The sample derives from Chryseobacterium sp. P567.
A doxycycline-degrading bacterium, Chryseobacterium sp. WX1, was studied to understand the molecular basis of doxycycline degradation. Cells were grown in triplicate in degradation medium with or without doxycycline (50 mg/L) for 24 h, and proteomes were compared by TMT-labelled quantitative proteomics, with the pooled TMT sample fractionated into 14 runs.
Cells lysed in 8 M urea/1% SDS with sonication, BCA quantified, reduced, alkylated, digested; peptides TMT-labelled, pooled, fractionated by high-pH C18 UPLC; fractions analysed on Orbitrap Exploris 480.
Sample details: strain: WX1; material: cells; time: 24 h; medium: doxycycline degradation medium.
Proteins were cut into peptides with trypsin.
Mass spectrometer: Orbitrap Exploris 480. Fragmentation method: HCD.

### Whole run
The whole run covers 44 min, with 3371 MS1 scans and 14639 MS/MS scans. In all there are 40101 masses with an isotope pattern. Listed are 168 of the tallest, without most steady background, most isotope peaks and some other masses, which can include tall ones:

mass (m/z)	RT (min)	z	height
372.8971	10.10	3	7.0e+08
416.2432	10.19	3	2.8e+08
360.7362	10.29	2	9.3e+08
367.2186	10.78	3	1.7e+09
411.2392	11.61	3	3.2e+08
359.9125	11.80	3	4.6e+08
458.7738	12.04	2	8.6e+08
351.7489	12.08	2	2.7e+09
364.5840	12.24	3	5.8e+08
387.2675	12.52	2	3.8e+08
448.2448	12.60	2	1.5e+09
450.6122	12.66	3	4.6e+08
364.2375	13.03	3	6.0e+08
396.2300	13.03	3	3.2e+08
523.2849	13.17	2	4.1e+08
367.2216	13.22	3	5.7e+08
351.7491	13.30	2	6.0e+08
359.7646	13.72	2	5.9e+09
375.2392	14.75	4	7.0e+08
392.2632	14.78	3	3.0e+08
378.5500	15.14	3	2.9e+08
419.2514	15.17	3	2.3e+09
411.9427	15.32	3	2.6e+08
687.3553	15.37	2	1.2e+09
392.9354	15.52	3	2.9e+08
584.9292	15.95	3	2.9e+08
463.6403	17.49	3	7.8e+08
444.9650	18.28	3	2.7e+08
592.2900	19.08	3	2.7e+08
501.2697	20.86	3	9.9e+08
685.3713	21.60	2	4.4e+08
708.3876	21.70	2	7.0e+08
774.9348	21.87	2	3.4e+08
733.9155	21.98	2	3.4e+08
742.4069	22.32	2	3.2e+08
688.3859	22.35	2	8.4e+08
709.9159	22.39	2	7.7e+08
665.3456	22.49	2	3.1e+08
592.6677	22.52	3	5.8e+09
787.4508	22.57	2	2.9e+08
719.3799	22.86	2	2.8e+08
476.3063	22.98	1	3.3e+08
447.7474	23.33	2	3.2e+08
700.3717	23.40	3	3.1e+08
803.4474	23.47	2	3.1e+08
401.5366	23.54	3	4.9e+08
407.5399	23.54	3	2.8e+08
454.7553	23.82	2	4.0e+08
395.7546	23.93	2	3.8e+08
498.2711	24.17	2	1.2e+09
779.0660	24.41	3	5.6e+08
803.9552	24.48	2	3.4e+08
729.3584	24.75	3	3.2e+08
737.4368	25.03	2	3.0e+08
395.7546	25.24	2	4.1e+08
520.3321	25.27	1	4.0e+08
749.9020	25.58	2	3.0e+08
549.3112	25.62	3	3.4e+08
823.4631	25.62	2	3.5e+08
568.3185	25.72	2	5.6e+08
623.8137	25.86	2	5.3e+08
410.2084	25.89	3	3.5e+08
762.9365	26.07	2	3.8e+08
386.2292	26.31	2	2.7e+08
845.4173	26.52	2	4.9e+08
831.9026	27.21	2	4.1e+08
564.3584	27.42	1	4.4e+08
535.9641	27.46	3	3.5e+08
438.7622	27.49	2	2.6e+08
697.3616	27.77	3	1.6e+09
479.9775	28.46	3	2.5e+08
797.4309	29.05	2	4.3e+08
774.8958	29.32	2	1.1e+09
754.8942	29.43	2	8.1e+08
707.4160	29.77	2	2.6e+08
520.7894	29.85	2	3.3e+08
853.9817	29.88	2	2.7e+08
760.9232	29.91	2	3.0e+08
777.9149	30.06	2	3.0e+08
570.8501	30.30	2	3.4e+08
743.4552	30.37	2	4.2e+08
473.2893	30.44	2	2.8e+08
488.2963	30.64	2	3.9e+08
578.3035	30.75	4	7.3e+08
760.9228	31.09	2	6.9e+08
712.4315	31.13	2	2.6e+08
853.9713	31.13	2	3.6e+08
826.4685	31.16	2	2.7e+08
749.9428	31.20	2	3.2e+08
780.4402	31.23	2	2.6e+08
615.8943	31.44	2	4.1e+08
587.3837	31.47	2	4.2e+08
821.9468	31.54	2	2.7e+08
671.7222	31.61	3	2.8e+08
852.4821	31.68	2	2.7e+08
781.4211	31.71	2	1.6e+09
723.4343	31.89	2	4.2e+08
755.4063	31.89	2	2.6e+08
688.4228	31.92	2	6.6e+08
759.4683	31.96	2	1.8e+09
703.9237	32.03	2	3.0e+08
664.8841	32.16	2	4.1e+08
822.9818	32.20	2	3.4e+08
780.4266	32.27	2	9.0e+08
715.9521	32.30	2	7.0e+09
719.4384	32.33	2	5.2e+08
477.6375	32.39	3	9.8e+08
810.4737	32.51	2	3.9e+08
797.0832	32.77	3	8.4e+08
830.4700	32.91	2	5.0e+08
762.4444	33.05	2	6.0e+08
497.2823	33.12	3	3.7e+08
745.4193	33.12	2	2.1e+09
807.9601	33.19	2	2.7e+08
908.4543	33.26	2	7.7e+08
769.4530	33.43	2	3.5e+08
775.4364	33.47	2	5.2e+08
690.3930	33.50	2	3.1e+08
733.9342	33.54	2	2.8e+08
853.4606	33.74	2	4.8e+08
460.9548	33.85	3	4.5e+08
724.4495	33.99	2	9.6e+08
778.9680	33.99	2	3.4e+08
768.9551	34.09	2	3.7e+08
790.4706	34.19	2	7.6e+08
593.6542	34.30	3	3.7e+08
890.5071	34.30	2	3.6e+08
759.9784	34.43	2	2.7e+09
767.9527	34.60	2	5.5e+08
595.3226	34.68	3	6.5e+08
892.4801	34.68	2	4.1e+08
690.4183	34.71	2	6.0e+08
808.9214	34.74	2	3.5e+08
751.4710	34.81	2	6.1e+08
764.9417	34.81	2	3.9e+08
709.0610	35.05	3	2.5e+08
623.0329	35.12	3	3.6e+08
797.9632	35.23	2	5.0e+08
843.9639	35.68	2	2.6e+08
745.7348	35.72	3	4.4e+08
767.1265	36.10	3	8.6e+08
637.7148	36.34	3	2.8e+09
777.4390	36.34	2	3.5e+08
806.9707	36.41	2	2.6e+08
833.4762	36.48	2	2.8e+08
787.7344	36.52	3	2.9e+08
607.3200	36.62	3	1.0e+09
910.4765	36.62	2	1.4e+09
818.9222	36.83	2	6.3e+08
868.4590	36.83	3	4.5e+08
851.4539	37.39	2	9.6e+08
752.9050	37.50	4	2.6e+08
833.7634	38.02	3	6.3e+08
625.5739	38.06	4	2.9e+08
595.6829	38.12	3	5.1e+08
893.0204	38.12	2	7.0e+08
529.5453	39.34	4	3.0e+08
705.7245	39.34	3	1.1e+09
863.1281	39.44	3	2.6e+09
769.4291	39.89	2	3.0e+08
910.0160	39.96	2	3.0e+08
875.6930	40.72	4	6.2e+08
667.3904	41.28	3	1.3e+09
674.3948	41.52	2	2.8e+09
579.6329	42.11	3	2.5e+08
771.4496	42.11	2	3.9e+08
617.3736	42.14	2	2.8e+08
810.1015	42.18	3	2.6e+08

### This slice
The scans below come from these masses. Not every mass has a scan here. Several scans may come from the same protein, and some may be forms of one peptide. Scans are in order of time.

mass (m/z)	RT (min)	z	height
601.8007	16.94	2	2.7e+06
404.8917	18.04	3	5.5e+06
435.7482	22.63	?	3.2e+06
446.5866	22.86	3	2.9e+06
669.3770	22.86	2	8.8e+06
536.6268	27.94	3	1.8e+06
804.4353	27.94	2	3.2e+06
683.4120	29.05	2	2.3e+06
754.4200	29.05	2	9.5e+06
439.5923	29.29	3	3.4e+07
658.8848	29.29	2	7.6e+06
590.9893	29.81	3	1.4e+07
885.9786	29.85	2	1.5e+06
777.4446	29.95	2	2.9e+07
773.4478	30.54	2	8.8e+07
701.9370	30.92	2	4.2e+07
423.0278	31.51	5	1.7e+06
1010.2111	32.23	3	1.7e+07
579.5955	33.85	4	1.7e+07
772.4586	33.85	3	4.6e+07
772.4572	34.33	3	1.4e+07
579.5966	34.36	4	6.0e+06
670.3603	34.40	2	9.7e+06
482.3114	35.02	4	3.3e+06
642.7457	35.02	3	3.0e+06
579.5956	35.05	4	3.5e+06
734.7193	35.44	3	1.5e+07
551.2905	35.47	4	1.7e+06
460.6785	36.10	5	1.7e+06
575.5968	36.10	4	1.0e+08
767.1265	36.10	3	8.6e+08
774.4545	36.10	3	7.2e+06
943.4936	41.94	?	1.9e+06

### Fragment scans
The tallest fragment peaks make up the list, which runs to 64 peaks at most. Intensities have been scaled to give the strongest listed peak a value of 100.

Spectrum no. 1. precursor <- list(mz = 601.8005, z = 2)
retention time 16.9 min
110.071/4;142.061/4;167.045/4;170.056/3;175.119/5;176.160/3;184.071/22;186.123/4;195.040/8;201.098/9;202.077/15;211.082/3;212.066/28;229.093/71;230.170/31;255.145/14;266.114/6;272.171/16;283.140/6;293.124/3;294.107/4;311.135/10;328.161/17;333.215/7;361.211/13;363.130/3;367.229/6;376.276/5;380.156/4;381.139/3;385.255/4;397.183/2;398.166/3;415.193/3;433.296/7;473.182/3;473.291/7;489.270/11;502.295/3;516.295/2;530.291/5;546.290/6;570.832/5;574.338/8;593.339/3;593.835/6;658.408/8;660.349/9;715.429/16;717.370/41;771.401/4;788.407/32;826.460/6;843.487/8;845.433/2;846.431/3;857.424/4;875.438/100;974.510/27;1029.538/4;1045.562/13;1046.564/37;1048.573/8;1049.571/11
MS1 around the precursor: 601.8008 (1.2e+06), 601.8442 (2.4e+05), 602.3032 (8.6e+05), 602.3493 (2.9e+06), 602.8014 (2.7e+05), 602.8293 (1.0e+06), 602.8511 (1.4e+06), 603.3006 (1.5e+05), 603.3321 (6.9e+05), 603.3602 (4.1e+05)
Ions assigned:
y1 175.119
a2 201.098
b2-H2O 211.082
b2-NH3 212.066
b2 229.093
y2-NH3 255.145
y2 272.171
b3-NH3 311.135
b3 328.161
y3 385.255
b4-H2O 397.183
b4-NH3 398.166
b4 415.193
y4 516.295
y6 660.349
y7 717.370
y8 788.407
y9-H2O 857.424
y9 875.438
y10 974.510
Sequence: NNVSAGGSMLPR
Confidence: 0.99

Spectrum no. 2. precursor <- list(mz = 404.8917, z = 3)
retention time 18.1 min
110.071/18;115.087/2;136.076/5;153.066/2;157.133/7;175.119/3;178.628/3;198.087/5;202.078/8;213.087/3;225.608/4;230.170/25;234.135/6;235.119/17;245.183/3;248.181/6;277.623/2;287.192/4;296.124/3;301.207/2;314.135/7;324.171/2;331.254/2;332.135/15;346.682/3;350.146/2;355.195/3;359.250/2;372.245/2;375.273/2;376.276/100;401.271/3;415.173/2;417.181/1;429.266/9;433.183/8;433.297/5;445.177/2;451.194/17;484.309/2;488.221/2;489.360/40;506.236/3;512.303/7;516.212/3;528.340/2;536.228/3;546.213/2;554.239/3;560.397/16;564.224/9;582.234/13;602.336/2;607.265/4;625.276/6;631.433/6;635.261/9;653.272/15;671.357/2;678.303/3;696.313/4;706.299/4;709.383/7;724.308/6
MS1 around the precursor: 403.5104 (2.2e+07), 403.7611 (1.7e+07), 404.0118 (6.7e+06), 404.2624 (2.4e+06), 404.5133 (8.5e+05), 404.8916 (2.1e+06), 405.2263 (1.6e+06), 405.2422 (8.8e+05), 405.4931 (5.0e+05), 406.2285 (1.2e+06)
Ions assigned:
Imm-H 110.071
PD internal 213.087
tag ion 230.170
b2 235.119
y2++ 245.183
PDT-H2O internal 296.124
PDT internal 314.135
b3-H2O 332.135
b3 350.146
y1-NH3 359.250
y1 376.276
b4-H2O 433.183
PDTM internal 445.177
b4 451.194
y2 489.360
PDTMA internal 516.212
a5 554.239
y3 560.397
b5-H2O 564.224
b5 582.234
a6 625.276
y4 631.433
b6-H2O 635.261
b6 653.272
a7 696.313
b7-H2O 706.299
b7 724.308
Sequence: HPDTMAAIK(+229.16)
Confidence: 0.99

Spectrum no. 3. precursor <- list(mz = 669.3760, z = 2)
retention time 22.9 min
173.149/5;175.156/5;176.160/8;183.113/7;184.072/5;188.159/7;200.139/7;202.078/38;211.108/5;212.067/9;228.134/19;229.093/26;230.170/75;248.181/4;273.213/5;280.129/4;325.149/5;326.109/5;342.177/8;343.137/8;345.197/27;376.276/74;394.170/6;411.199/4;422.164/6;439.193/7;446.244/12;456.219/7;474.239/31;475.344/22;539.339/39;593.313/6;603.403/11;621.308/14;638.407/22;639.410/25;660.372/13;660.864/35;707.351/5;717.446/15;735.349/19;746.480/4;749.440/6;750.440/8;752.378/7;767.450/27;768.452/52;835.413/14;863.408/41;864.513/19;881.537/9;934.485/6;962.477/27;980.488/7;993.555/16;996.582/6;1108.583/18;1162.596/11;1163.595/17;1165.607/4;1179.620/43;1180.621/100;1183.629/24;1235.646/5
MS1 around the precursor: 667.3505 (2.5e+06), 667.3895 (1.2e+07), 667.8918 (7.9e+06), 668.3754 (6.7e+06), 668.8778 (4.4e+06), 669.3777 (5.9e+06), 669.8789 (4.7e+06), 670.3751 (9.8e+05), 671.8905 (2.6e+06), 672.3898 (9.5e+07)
Ions assigned:
tag ion 230.170
NQV internal 342.177
b1 345.197
y1 376.276
a2 446.244
b2 474.239
y2 475.344
a3 593.313
y3 603.403
b3 621.308
precursor-H2O++ 660.372
precursor-NH3++ 660.864
a4 707.351
y4 717.446
b4 735.349
a5 835.413
b5 863.408
y5 864.513
a6 934.485
b6 962.477
y6 993.555
Sequence: (+229.16)-DEFNQVK(+229.16)
Confidence: 0.99

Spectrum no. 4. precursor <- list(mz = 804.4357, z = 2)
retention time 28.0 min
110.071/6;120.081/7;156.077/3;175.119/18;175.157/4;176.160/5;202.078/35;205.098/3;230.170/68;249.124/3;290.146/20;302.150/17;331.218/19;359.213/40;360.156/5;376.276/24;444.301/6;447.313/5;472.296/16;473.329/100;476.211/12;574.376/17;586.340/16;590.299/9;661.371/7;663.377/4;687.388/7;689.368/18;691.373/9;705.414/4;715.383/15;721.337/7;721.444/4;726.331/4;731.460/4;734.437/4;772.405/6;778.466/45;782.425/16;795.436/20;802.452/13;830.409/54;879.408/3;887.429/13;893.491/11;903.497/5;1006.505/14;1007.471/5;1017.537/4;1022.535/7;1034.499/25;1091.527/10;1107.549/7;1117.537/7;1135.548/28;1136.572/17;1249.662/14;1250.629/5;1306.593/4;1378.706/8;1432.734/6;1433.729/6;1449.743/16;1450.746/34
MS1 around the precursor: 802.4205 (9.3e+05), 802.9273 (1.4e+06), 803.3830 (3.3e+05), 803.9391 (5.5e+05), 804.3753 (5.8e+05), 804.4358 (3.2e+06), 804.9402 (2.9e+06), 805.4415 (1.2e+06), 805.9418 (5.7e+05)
Ions assigned:
Imm-F 120.081
GF internal 205.098
tag ion 230.170
FT internal 249.124
a1 331.218
b1 359.213
y1 376.276
a2 444.301
b2 472.296
y2 473.329
y3 574.376
b3 586.340
a4 687.388
b4 715.383
y4 721.444
y5 778.466
precursor-H2O++ 795.436
b5 830.409
b6 887.429
y6 893.491
a7 1006.505
y7 1022.535
b7 1034.499
a8 1107.549
b8-H2O 1117.537
b8 1135.548
y8 1136.572
y9 1249.662
Sequence: (+229.16)-ELNEDGFTPK(+229.16)
Confidence: 0.99

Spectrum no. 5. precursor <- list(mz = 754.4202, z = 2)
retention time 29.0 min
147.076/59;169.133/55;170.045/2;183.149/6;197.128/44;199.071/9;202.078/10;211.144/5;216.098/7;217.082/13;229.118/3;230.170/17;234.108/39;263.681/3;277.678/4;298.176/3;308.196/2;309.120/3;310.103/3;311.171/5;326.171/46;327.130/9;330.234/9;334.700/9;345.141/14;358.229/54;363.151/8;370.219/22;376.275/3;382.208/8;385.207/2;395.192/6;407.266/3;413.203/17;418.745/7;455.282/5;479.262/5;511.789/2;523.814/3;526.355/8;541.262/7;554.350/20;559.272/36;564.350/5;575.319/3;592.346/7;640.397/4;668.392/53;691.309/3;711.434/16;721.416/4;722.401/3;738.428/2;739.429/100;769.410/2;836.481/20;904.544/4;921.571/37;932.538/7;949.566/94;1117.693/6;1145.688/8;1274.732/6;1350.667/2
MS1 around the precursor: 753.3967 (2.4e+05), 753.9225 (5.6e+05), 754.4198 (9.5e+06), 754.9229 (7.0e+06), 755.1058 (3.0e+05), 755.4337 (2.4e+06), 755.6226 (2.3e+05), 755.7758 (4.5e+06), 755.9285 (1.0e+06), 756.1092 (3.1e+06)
Ions assigned:
y1 147.076
PV-CO internal 169.133
PL-CO internal 183.149
PV internal 197.128
PL internal 211.144
y2-H2O 216.098
y2-NH3 217.082
VE internal 229.118
tag ion 230.170
y2 234.108
PLP internal 308.196
PVN internal 311.171
PVE internal 326.171
a1 330.234
y3-H2O 345.141
b1 358.229
y3 363.151
PVNA internal 382.208
PLPV internal 407.266
PVES internal 413.203
b2 455.282
PVNAP internal 479.262
a3 526.355
y5-H2O 541.262
b3 554.350
y5 559.272
PVNAPL internal 592.346
a4 640.397
b4 668.392
a5 711.434
b5-H2O 721.416
b5-NH3 722.401
b5 739.429
y7 769.410
b6 836.481
a7 921.571
b7-NH3 932.538
b7 949.566
a9 1117.693
b9 1145.688
b10 1274.732
Sequence: (+229.16)-QPVNAPLPVESQ
Confidence: 0.99

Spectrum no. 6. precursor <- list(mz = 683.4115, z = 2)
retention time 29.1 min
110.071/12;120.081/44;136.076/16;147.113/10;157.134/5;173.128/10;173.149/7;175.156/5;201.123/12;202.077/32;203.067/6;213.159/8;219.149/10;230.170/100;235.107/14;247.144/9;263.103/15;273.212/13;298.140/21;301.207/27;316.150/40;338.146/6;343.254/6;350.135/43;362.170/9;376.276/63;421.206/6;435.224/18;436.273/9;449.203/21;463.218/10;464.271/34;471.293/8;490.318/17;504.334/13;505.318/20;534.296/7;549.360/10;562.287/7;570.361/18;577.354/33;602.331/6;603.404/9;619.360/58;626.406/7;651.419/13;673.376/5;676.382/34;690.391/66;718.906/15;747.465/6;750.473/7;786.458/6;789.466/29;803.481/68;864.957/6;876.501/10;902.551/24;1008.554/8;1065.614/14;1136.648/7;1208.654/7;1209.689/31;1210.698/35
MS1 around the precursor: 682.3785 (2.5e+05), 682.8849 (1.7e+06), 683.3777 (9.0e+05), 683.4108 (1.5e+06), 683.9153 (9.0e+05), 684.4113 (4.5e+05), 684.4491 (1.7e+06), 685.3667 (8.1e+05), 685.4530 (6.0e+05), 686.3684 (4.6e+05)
Ions assigned: no ion series assigned
Sequence: no peptide assigned

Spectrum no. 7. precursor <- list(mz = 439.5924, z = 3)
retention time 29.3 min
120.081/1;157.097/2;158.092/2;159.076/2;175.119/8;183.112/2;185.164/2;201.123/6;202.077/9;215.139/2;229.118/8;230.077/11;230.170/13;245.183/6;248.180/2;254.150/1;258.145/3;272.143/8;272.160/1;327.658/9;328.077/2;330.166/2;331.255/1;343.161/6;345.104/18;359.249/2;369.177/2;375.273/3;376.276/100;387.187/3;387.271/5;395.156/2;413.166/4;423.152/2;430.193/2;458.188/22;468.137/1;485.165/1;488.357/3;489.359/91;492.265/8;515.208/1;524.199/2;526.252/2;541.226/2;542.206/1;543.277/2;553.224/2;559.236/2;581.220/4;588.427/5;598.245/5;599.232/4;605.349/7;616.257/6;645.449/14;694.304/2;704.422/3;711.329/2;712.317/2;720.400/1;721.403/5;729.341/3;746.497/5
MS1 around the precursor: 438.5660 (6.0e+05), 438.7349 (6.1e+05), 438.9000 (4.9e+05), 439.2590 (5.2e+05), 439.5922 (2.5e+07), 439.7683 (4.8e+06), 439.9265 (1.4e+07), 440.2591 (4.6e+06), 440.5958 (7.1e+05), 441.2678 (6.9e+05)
Ions assigned:
GV internal 157.097
TG internal 159.076
a2 201.123
IT internal 215.139
b2 229.118
DN internal 230.077
tag ion 230.170
y2++ 245.183
ITG-H2O internal 254.150
TGV internal 258.145
ITG internal 272.160
DIT internal 330.166
b3 343.161
DND internal 345.104
y1-NH3 359.249
y1 376.276
DITG internal 387.187
a4 430.193
b4 458.188
y2 489.359
y3 588.427
y4 645.449
b7-H2O 711.329
b7-NH3 712.317
b7 729.341
y5 746.497
Sequence: IDNDITGVLK(+229.16)
Confidence: 0.99

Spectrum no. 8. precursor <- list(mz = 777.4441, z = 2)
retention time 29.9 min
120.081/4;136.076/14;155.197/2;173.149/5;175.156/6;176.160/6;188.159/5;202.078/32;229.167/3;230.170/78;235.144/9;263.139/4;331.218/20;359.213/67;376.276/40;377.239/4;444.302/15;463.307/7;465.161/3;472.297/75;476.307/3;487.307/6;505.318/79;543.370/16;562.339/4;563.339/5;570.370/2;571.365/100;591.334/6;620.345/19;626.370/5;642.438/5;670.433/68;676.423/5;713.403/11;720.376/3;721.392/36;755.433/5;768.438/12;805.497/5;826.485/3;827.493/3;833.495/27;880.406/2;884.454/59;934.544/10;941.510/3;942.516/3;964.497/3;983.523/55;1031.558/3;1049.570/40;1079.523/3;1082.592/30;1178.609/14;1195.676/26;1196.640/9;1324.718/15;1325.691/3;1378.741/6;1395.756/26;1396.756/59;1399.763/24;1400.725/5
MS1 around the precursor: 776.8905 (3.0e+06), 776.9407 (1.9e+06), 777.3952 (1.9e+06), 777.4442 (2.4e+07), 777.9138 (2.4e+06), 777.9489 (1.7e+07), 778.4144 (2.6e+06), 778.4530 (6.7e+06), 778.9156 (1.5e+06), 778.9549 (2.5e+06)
Ions assigned:
Imm-Y 136.076
tag ion 230.170
VY-CO internal 235.144
VY internal 263.139
a1 331.218
b1 359.213
y1 376.276
a2 444.302
b2 472.297
y2-H2O 487.307
y2 505.318
a3 543.370
b3 571.365
y3 620.345
a4 642.438
b4 670.433
y4 721.392
precursor-H2O++ 768.438
a5 805.497
b5 833.495
y5 884.454
b6 934.544
y6 983.523
b7-H2O 1031.558
b7 1049.570
y7 1082.592
b8 1178.609
y8 1195.676
Sequence: (+229.16)-ELVVYTDEK(+229.16)
Confidence: 0.99
Another precursor seems to contribute: (+229.16)-FVDEC(+57.02)IGEK(+229.16)/2 at m/z 777.92, with b2 476.307, y3 562.339, b3 591.334, b4 720.376, b5 880.406, y6 964.497, y7 1079.523

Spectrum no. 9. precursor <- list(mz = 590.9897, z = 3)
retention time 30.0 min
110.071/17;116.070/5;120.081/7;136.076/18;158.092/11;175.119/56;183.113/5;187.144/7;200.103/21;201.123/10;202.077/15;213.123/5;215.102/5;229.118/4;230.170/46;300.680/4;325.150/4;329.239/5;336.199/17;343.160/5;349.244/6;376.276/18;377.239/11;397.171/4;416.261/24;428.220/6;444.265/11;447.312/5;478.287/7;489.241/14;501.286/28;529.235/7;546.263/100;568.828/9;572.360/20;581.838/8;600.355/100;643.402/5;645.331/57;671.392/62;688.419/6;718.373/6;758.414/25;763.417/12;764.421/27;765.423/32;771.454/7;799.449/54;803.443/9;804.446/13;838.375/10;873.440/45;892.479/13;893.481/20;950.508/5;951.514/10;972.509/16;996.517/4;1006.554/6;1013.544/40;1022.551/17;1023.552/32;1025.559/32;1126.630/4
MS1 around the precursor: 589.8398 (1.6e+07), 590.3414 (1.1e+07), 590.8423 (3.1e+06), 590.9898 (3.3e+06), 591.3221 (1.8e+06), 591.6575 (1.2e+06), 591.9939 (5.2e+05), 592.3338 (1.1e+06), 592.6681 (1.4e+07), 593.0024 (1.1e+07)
Ions assigned:
y1-NH3 158.092
y1 175.119
AQ internal 200.103
DL-CO internal 201.123
VD internal 215.102
DL internal 229.118
tag ion 230.170
b1 329.239
QVD internal 343.160
y8-H2O++ 428.220
b2 444.265
y4 489.241
b3 501.286
y5-NH3 529.235
y5 546.263
a4 572.360
b4 600.355
y6 645.331
b5 671.392
y7 758.414
a6 771.454
b6 799.449
y8 873.440
y9 972.509
b8-NH3 996.517
b8 1013.544
b9 1126.630
Sequence: (+229.16)-VN(+0.98)GVAQVDLVGGQER
Confidence: 0.99

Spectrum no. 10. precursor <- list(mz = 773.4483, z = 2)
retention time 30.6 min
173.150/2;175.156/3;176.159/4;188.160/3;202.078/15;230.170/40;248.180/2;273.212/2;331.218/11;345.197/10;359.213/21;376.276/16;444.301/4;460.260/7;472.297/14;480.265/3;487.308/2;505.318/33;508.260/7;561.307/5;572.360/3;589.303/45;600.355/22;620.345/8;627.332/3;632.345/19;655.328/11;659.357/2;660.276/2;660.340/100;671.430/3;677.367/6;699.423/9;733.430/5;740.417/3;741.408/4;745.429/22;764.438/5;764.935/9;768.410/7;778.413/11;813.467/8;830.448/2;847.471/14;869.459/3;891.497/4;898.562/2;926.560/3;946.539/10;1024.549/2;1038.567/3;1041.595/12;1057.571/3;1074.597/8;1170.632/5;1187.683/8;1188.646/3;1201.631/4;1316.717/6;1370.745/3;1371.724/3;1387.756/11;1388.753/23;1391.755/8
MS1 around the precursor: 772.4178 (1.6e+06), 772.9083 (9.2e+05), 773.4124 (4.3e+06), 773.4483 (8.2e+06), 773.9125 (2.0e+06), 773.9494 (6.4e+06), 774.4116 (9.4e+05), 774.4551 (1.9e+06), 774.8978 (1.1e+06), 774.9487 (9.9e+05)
Ions assigned:
tag ion 230.170
a1 331.218
b1 359.213
y1 376.276
a2 444.301
b2 472.297
y2-H2O 487.308
y2 505.318
a3 572.360
b3 600.355
y3 620.345
a4 671.430
b4 699.423
y4 733.430
precursor-H2O++ 764.438
precursor-NH3++ 764.935
b5 813.467
y5-NH3 830.448
y5 847.471
y6 946.539
b7-NH3 1024.549
y7-NH3 1057.571
y7 1074.597
y8 1187.683
Sequence: (+229.16)-EIQVNLDEK(+229.16)
Confidence: 0.99
Another precursor seems to contribute: (+229.16)-DYFITGDEK(+229.16)/2 at m/z 773.41, with b2 508.260, b3 655.328, y4 677.367, b4 768.410, y5 778.413, b5 869.459, y6 891.497, y7 1038.567, y8 1201.631

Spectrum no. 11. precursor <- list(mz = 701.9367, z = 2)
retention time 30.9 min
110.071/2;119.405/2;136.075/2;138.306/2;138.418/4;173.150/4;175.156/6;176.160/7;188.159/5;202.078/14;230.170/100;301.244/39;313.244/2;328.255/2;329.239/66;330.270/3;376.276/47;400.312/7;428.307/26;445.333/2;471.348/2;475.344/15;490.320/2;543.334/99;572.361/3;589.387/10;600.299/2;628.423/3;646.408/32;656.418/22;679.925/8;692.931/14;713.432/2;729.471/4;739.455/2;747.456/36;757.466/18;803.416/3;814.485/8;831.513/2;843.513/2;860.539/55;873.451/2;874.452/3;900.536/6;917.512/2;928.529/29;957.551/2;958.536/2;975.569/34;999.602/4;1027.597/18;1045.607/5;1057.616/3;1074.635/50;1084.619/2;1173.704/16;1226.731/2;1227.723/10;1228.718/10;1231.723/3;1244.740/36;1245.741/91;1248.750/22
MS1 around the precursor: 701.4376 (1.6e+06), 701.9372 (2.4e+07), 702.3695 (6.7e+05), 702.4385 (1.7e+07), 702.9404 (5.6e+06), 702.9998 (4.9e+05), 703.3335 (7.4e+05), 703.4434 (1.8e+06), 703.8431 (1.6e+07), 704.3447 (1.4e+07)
Ions assigned:
tag ion 230.170
a1 301.244
b1 329.239
y1 376.276
a2 400.312
b2 428.307
y2 475.344
b3 543.334
y3-NH3 572.361
y3 589.387
a4 628.423
y4 646.408
b4 656.418
precursor-H2O++ 692.931
a5 729.471
b5-H2O 739.455
y5 747.456
b5 757.466
b6 814.485
y6-NH3 843.513
y6 860.539
a7 900.536
b7 928.529
y7-H2O 957.551
y7-NH3 958.536
y7 975.569
a8 999.602
b8 1027.597
y8-NH3 1057.616
y8 1074.635
Sequence: (+229.16)-VVDLTGNVK(+229.16)
Confidence: 0.99

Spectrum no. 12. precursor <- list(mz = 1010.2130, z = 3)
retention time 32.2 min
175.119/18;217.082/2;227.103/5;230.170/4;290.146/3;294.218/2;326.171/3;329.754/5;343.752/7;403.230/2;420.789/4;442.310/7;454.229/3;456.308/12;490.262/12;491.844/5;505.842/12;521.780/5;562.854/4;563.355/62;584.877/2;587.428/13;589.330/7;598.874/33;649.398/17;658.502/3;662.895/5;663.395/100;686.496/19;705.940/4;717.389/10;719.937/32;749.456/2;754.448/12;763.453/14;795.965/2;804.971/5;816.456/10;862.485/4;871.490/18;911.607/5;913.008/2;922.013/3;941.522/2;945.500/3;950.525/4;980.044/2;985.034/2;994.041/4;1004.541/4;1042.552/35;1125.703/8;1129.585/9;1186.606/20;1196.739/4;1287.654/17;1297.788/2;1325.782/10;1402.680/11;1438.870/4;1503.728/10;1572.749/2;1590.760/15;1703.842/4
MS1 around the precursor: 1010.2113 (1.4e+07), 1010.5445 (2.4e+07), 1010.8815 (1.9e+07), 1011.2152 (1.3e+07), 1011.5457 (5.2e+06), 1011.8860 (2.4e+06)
Ions assigned:
y1 175.119
TD internal 217.082
PE internal 227.103
tag ion 230.170
y2 290.146
b1++ 294.218
PEV internal 326.171
b2++ 343.752
y3 403.230
b4++ 420.789
PEVQ internal 454.229
b5++ 456.308
y4 490.262
b6++ 505.842
y9++ 521.780
b7++ 563.355
b1 587.428
y5 589.330
b8++ 598.874
a2 658.502
b9++ 663.395
b2 686.496
y6 717.389
b10++ 719.937
b11-H2O++ 754.448
b11++ 763.453
b12-H2O++ 804.971
y7 816.456
b13-H2O++ 862.485
b13++ 871.490
b5 911.607
b14-H2O++ 913.008
b14++ 922.013
b15-H2O++ 941.522
y8 945.500
b15++ 950.525
b16-H2O++ 985.034
b16++ 994.041
precursor-NH3+++ 1004.541
y9 1042.552
b7 1125.703
y10 1129.585
y11 1186.606
b8 1196.739
y12 1287.654
a9 1297.788
b9 1325.782
y13 1402.680
b10 1438.870
y14 1503.728
y15-H2O 1572.749
y15 1590.760
y16 1703.842
Sequence: (+229.16)-K(+229.16)VPGAVDAELSTDTGSPEVQVSIDR
Confidence: 0.99

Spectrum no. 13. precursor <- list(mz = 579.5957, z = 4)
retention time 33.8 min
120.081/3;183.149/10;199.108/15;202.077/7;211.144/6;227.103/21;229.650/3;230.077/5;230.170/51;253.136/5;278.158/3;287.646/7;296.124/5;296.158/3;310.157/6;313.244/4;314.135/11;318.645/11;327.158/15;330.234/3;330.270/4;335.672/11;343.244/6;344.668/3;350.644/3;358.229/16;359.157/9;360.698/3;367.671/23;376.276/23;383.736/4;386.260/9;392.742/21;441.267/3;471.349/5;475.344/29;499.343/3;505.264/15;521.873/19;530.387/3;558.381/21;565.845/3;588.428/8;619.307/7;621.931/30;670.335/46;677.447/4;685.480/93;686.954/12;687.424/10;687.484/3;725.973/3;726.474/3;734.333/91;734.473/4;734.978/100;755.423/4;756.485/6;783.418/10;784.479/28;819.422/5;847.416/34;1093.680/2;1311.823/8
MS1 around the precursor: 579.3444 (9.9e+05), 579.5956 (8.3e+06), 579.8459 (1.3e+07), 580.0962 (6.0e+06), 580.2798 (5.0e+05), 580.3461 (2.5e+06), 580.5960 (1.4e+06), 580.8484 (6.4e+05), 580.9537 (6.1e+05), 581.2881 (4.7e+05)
Ions assigned:
LP-CO internal 183.149
PE-CO internal 199.108
LP internal 211.144
PE internal 227.103
ND internal 230.077
tag ion 230.170
PES-H2O internal 296.124
PES internal 314.135
a1 330.234
y4++ 343.244
b1 358.229
y1 376.276
b2-CH4SO 441.267
LK(+229.16) internal 471.349
y2 475.344
b2 505.264
y5++ 521.873
SLK(+229.16) internal 558.381
y3 588.428
b3 619.307
y7++ 621.931
b4-CH4SO 670.335
y8-H2O++ 677.447
y4 685.480
ESLK(+229.16) internal 687.424
y9-H2O++ 725.973
y9-H2O++ isotope 726.474
b4 734.333
y9++ 734.978
b5-CH4SO 783.418
PESLK(+229.16) internal 784.479
a5 819.422
b5 847.416
Sequence: (+229.16)-QM(+15.99)NDLPESLK(+229.16)PIVK(+229.16)
Confidence: 0.99

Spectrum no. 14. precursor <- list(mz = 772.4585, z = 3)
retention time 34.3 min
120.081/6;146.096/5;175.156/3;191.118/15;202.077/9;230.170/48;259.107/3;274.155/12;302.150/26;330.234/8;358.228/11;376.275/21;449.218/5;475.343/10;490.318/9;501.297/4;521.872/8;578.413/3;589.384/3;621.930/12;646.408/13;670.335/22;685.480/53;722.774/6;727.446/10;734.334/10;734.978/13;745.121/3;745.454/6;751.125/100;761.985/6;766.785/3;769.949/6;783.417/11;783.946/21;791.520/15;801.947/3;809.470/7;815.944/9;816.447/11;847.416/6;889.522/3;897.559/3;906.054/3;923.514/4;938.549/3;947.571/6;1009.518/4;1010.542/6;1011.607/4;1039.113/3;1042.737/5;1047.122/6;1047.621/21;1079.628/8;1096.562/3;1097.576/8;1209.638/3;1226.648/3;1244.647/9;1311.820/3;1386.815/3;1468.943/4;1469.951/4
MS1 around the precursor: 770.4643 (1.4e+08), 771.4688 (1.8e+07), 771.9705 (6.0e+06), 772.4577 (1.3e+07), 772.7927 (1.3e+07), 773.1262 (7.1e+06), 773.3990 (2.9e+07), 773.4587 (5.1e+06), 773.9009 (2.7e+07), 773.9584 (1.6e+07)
The same neutral mass as scan 13, at another charge. Shared peaks include that scan's b4, b5, y1, y2, y4, y5++, y7++ and y9++.
Ions assigned:
tag ion 230.170
a1 330.234
b1 358.228
y1 376.275
y2 475.343
y5++ 521.872
y6++ 578.413
y7++ 621.930
b4-CH4SO 670.335
y4 685.480
b4 734.334
y9++ 734.978
precursor-CH4SO+++ 751.125
precursor-NH3+++ 766.785
b5-CH4SO 783.417
y10++ 791.520
b10++ 815.944
b10++ isotope 816.447
b5 847.416
y12++ 906.054
b7-CH4SO 1009.518
y5 1042.737
y9 1468.943
y9 isotope 1469.951
Sequence: (+229.16)-QM(+15.99)NDLPESLK(+229.16)PIVK(+229.16)
Confidence: 0.99

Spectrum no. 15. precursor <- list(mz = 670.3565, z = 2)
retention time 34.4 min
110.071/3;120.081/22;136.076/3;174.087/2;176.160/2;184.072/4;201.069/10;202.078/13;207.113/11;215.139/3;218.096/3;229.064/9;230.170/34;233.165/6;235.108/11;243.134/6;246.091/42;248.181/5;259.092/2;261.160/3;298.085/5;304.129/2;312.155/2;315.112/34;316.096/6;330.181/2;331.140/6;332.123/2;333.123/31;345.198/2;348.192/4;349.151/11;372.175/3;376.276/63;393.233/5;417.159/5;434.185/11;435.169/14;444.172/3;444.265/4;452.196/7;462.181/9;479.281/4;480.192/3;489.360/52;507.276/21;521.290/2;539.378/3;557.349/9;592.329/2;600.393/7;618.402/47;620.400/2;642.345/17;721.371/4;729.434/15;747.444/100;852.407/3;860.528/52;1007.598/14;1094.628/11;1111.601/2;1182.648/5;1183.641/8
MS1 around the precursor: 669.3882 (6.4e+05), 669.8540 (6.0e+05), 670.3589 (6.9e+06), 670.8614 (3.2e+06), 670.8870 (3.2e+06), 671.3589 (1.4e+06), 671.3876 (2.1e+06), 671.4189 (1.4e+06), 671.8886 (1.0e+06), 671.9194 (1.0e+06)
Ions assigned:
Imm-F 120.081
SF-CO internal 207.113
IE-CO internal 215.139
a2 218.096
b2-NH3 229.064
tag ion 230.170
FI-CO internal 233.165
SF internal 235.108
IE internal 243.134
b2 246.091
EE internal 259.092
FI internal 261.160
b3-H2O 315.112
b3-NH3 316.096
SFI-H2O internal 330.181
NSF-H2O internal 331.140
b3 333.123
SFI internal 348.192
NSF internal 349.151
IEE internal 372.175
y1 376.276
a4 452.196
b4-H2O 462.181
b4 480.192
y2 489.360
y3-H2O 600.393
y3 618.402
y4-H2O 729.434
y4 747.444
y5 860.528
y6 1007.598
y7 1094.628
Sequence: MNSFIEELK(+229.16)
Confidence: 0.99

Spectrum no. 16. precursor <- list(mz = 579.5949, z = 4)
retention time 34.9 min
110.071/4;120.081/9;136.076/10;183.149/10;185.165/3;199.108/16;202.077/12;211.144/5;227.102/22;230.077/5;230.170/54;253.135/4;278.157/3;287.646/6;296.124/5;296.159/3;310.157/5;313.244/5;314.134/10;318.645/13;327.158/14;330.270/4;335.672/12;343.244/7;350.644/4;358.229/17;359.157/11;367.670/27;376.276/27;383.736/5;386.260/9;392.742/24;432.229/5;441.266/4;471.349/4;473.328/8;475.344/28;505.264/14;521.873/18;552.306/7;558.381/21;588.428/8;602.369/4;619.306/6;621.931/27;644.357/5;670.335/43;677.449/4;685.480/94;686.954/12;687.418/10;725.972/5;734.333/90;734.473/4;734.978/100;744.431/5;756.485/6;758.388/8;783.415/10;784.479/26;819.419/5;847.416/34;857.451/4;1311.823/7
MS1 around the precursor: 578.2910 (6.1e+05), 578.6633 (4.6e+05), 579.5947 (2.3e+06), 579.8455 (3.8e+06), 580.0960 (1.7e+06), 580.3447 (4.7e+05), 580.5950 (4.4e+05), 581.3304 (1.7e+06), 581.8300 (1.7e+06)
Same neutral mass as scan 14, in a different charge state. Recurring here: scan 14's b4, b5, y1, y2, y4, y5++, y7++ and y9++.
Ions assigned:
LP-CO internal 183.149
PE-CO internal 199.108
LP internal 211.144
PE internal 227.102
ND internal 230.077
tag ion 230.170
PES-H2O internal 296.124
PES internal 314.134
y4++ 343.244
b1 358.229
y1 376.276
b2-CH4SO 441.266
LK(+229.16) internal 471.349
y2 475.344
b2 505.264
y5++ 521.873
SLK(+229.16) internal 558.381
y3 588.428
b3 619.306
y7++ 621.931
b4-CH4SO 670.335
y8-H2O++ 677.449
y4 685.480
y9-H2O++ 725.972
b4 734.333
y9++ 734.978
b5-CH4SO 783.415
PESLK(+229.16) internal 784.479
a5 819.419
b5 847.416
Sequence: (+229.16)-QM(+15.99)NDLPESLK(+229.16)PIVK(+229.16)
Confidence: 0.99

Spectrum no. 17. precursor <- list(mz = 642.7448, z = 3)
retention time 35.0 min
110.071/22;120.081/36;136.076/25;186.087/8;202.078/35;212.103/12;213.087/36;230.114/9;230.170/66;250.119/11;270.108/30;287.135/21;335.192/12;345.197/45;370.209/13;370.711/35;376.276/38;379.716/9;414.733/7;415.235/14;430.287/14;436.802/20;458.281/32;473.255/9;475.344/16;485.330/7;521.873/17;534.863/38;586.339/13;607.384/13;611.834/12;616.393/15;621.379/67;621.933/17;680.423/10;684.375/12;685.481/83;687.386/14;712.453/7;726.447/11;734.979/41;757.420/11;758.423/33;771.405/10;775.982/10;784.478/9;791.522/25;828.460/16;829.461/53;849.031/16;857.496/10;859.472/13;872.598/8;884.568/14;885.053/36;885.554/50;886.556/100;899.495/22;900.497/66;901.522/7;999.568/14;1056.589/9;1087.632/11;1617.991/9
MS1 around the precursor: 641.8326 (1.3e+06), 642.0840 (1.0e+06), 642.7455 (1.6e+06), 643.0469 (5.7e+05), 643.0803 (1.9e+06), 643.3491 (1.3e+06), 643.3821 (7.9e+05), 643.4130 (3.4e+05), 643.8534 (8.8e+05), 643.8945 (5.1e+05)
Relative to scan 16, this peptide measures about 389.14 Da lighter. The peaks in common include that scan's y1, y2, y4, y5++, y7++ and y9++. Moved by the same mass: that scan's b4 to 345.197 (b1 here), b5 to 458.281 (b2 here).
Ions assigned:
tag ion 230.170
b1 345.197
y1 376.276
a2 430.287
b2 458.281
y2 475.344
y5++ 521.873
b7++ 621.379
y7++ 621.933
b4 684.375
y4 685.481
b9++ 726.447
y9++ 734.979
b5 771.405
b10++ 775.982
PESLK(+229.16) internal 784.478
y10++ 791.522
Sequence: (+229.16)-DLPESLK(+229.16)PIVK(+229.16)
Confidence: 0.99

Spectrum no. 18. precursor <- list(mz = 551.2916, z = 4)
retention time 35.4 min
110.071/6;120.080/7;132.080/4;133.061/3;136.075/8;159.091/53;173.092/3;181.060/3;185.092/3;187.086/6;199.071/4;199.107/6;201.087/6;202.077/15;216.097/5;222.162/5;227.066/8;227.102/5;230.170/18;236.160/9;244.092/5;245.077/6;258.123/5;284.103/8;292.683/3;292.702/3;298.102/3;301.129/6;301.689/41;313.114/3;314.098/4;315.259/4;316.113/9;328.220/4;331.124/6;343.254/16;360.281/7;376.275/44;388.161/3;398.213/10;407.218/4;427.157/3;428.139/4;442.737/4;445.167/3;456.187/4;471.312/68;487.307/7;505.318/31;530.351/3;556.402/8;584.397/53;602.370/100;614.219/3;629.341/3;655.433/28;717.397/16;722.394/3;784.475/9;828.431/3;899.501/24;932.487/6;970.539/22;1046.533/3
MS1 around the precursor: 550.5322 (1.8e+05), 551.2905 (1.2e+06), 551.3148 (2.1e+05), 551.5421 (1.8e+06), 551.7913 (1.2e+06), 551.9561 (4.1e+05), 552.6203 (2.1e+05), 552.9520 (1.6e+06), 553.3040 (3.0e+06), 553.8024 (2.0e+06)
Ions assigned:
Imm-W 159.091
AE-CO internal 173.092
PE-CO internal 199.107
AE internal 201.087
SQ internal 216.097
ED-H2O internal 227.066
PE internal 227.102
tag ion 230.170
QD internal 244.092
ED internal 245.077
AW internal 258.123
y3-H2O++ 292.683
AED-H2O internal 298.102
WN internal 301.129
y3++ 301.689
SQD-H2O internal 313.114
a1 315.259
AED internal 316.113
SQD internal 331.124
b1 343.254
y1 376.275
WNS internal 388.161
NSQD internal 445.167
b2 471.312
y2-H2O 487.307
y2 505.318
a3 556.402
b3 584.397
y3 602.370
b4 655.433
y4 717.397
b5 784.475
y5-NH3 828.431
b6 899.501
y6 932.487
b7 970.539
y7 1046.533
Sequence: (+229.16)-IQLAEDAWNSQDPEK(+229.16)
Confidence: 0.99

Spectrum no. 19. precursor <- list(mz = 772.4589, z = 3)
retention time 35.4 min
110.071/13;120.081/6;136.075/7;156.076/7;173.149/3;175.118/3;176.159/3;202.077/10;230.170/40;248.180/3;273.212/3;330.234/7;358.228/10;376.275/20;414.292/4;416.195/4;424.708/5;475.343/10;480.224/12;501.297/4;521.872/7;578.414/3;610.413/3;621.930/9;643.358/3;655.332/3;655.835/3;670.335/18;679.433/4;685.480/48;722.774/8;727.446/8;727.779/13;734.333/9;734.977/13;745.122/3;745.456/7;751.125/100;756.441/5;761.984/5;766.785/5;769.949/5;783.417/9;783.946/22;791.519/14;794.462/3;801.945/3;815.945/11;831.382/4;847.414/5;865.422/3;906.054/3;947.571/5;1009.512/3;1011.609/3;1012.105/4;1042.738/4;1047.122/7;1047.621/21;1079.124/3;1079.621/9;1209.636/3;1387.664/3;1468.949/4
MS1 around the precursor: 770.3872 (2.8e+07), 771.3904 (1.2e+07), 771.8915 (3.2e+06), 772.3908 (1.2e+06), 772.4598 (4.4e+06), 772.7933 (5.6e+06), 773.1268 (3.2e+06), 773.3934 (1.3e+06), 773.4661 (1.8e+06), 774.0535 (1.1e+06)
The same neutral mass as scan 13, in a different charge state, but 2 min later. The peaks in common include scan 13's b4, b5, y1, y2, y4, y5++, y7++ and y9++.
Ions assigned:
tag ion 230.170
a1 330.234
b1 358.228
y1 376.275
y2 475.343
y5++ 521.872
y6++ 578.414
y7++ 621.930
b4-CH4SO 670.335
y4 685.480
b4 734.333
y9++ 734.977
precursor-CH4SO+++ 751.125
precursor-NH3+++ 766.785
b5-CH4SO 783.417
y10++ 791.519
b10++ 815.945
b5 847.414
y12++ 906.054
b7-CH4SO 1009.512
y5 1042.738
b9-CH4SO 1209.636
y9 1468.949
Sequence: (+229.16)-QM(+15.99)NDLPESLK(+229.16)PIVK(+229.16)
Confidence: 0.99

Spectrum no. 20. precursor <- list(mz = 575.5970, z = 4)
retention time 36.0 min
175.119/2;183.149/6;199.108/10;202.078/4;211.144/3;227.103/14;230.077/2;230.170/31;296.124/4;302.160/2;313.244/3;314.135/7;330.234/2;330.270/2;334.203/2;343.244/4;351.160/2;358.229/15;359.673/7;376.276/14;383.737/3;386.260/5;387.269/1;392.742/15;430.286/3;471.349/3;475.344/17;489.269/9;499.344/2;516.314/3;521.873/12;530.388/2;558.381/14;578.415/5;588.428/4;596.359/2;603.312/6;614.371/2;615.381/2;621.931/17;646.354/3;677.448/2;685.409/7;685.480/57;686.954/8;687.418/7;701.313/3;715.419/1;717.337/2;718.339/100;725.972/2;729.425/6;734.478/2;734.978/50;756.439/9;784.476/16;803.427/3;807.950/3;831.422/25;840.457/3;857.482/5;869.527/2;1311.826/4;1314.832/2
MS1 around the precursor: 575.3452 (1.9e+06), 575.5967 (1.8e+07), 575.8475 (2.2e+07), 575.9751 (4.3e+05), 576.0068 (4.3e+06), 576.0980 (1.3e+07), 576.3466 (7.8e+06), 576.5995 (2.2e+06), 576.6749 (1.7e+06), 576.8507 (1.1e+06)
Compared with scan 16, the neutral mass is about 15.99 Da lighter. Recurring here: that scan's y1, y2, y3, y4, y4++, y5++, y7++ and y9++. Moved by the same mass: scan 16's b2 to 489.269, b3 to 603.312, b4 to 718.339, b5 to 831.422.
Ions assigned:
LP-CO internal 183.149
PE-CO internal 199.108
LP internal 211.144
PE internal 227.103
ND internal 230.077
tag ion 230.170
PES-H2O internal 296.124
PES internal 314.135
a1 330.234
y4++ 343.244
b1 358.229
y1 376.276
LK(+229.16) internal 471.349
y2 475.344
b2 489.269
y5++ 521.873
SLK(+229.16) internal 558.381
y6++ 578.415
y3 588.428
b3 603.312
y7++ 621.931
y8-H2O++ 677.448
y4 685.480
b4-NH3 701.313
b4 718.339
y9-H2O++ 725.972
y9++ 734.978
PESLK(+229.16) internal 784.476
a5 803.427
b10++ 807.950
b5 831.422
Sequence: (+229.16)-QMNDLPESLK(+229.16)PIVK(+229.16)
Confidence: 0.99

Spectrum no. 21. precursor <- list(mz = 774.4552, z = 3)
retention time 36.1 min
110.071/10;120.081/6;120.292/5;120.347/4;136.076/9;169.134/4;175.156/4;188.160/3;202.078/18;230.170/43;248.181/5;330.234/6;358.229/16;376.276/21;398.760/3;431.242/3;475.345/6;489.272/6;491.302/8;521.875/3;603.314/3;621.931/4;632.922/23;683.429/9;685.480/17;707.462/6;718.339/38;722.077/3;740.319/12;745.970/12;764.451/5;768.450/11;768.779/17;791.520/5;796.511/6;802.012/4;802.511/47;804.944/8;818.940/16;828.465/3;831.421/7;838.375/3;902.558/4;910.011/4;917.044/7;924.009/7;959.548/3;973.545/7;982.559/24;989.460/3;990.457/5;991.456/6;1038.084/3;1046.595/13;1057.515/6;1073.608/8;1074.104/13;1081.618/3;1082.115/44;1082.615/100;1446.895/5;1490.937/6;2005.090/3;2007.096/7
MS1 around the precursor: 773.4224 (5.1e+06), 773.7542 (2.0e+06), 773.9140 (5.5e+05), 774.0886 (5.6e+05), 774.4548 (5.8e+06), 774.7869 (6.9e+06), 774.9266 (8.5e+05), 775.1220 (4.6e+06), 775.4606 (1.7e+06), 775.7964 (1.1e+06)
Relative to scan 20, the neutral mass is about 21.98 Da heavier. Recurring here: that scan's b3, b4, b5, y1, y2, y4, y5++ and y7++. Shifted by that mass, divided by the ion's charge: scan 20's b10++ to 818.940, y9++ to 745.970.
Ions assigned:
tag ion 230.170
a1 330.234
b1 358.229
y1 376.276
y2 475.345
b2 489.272
y5++ 521.875
b3 603.314
y7++ 621.931
y4 685.480
b4 718.339
y9++ 745.970
precursor-H2O+++ 768.450
precursor-NH3+++ 768.779
y10++ 802.511
b10++ 818.940
b5 831.421
y12++ 917.044
b12++ 924.009
b13++ 973.545
y13++ 982.559
y9 1490.937
Sequence: (+229.16)-QMNDLPESLK(+229.16)PIVK(+229.16) plus a sodium ion in place of a proton (+21.982 Da), site not determined
Confidence: 0.90

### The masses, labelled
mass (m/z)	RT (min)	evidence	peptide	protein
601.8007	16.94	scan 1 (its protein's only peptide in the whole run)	NNVSAGGSMLPR	Efflux RND transporter permease subunit (A0A411DK41) (rests on one peptide)
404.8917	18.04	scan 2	HPDTMAAIK(+229.16)	atpA
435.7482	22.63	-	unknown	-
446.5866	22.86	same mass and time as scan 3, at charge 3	(+229.16)-DEFNQVK(+229.16)	Organic solvent tolerance protein OstA (A0A411DJX8)
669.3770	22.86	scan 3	(+229.16)-DEFNQVK(+229.16)	Organic solvent tolerance protein OstA (A0A411DJX8)
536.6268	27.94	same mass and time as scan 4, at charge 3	(+229.16)-ELNEDGFTPK(+229.16)	Efflux RND transporter permease subunit (A0A411DQD1)
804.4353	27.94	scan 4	(+229.16)-ELNEDGFTPK(+229.16)	Efflux RND transporter permease subunit (A0A411DQD1)
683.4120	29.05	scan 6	unknown	-
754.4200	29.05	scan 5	(+229.16)-QPVNAPLPVESQ	atpA
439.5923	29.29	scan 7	IDNDITGVLK(+229.16)	atpA
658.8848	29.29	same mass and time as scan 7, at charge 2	IDNDITGVLK(+229.16)	atpA
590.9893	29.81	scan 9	(+229.16)-VN(+0.98)GVAQVDLVGGQER	Efflux RND transporter permease subunit (A0A411DQD1)
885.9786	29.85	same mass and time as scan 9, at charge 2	(+229.16)-VN(+0.98)GVAQVDLVGGQER	Efflux RND transporter permease subunit (A0A411DQD1)
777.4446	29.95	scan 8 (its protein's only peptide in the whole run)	(+229.16)-ELVVYTDEK(+229.16)	ABC transporter ATP-binding protein (A0A411DQ50) (rests on one peptide)
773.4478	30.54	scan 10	(+229.16)-EIQVNLDEK(+229.16)	Efflux RND transporter permease subunit (A0A411DQD1)
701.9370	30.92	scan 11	(+229.16)-VVDLTGNVK(+229.16)	Organic solvent tolerance protein OstA (A0A411DJX8)
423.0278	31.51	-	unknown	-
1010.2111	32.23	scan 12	(+229.16)-K(+229.16)VPGAVDAELSTDTGSPEVQVSIDR	Efflux RND transporter permease subunit (A0A411DQD1)
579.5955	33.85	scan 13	(+229.16)-QM(+15.99)NDLPESLK(+229.16)PIVK(+229.16)	atpA
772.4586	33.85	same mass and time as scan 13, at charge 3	(+229.16)-QM(+15.99)NDLPESLK(+229.16)PIVK(+229.16)	atpA
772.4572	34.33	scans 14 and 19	(+229.16)-QM(+15.99)NDLPESLK(+229.16)PIVK(+229.16)	atpA
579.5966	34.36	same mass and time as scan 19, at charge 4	(+229.16)-QM(+15.99)NDLPESLK(+229.16)PIVK(+229.16)	atpA
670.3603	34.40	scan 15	MNSFIEELK(+229.16)	tyrS
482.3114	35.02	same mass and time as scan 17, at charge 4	(+229.16)-DLPESLK(+229.16)PIVK(+229.16)	atpA
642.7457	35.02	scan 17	(+229.16)-DLPESLK(+229.16)PIVK(+229.16)	atpA
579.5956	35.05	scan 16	(+229.16)-QM(+15.99)NDLPESLK(+229.16)PIVK(+229.16)	atpA
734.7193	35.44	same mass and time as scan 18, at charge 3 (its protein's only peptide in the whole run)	(+229.16)-IQLAEDAWNSQDPEK(+229.16)	Nuclear transport factor 2 family protein (A0A411DPW7) (rests on one peptide)
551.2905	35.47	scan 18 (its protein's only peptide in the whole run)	(+229.16)-IQLAEDAWNSQDPEK(+229.16)	Nuclear transport factor 2 family protein (A0A411DPW7) (rests on one peptide)
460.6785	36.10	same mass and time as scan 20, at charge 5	(+229.16)-QMNDLPESLK(+229.16)PIVK(+229.16)	atpA
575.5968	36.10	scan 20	(+229.16)-QMNDLPESLK(+229.16)PIVK(+229.16)	atpA
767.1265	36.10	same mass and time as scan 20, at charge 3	(+229.16)-QMNDLPESLK(+229.16)PIVK(+229.16)	atpA
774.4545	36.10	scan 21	(+229.16)-QMNDLPESLK(+229.16)PIVK(+229.16) with a sodium ion in place of a proton (+21.982 Da); the site is not settled	atpA
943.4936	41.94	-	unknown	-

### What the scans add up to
- Scans 2, 5, 7, 13, 14, 16, 17, 19, 20 and 21: 5 peptides of ATP synthase subunit alpha (atpA, A0A411DI82, Chryseobacterium indologenes). These scans cover residues 320-333, 447-458, 493-501 and 505-514 of its 525 residues.
- Scans 3 and 11: 2 peptides of Organic solvent tolerance protein OstA (EU348_05495, A0A411DJX8, Chryseobacterium indologenes). These scans cover residues 181-189 and 427-433 of its 579 residues.
- Scans 4, 9, 10 and 12: 4 peptides of Efflux RND transporter permease subunit (EU348_15835, A0A411DQD1, Chryseobacterium indologenes). These scans cover residues 168-191, 701-725 and 1049-1058 of its 1062 residues.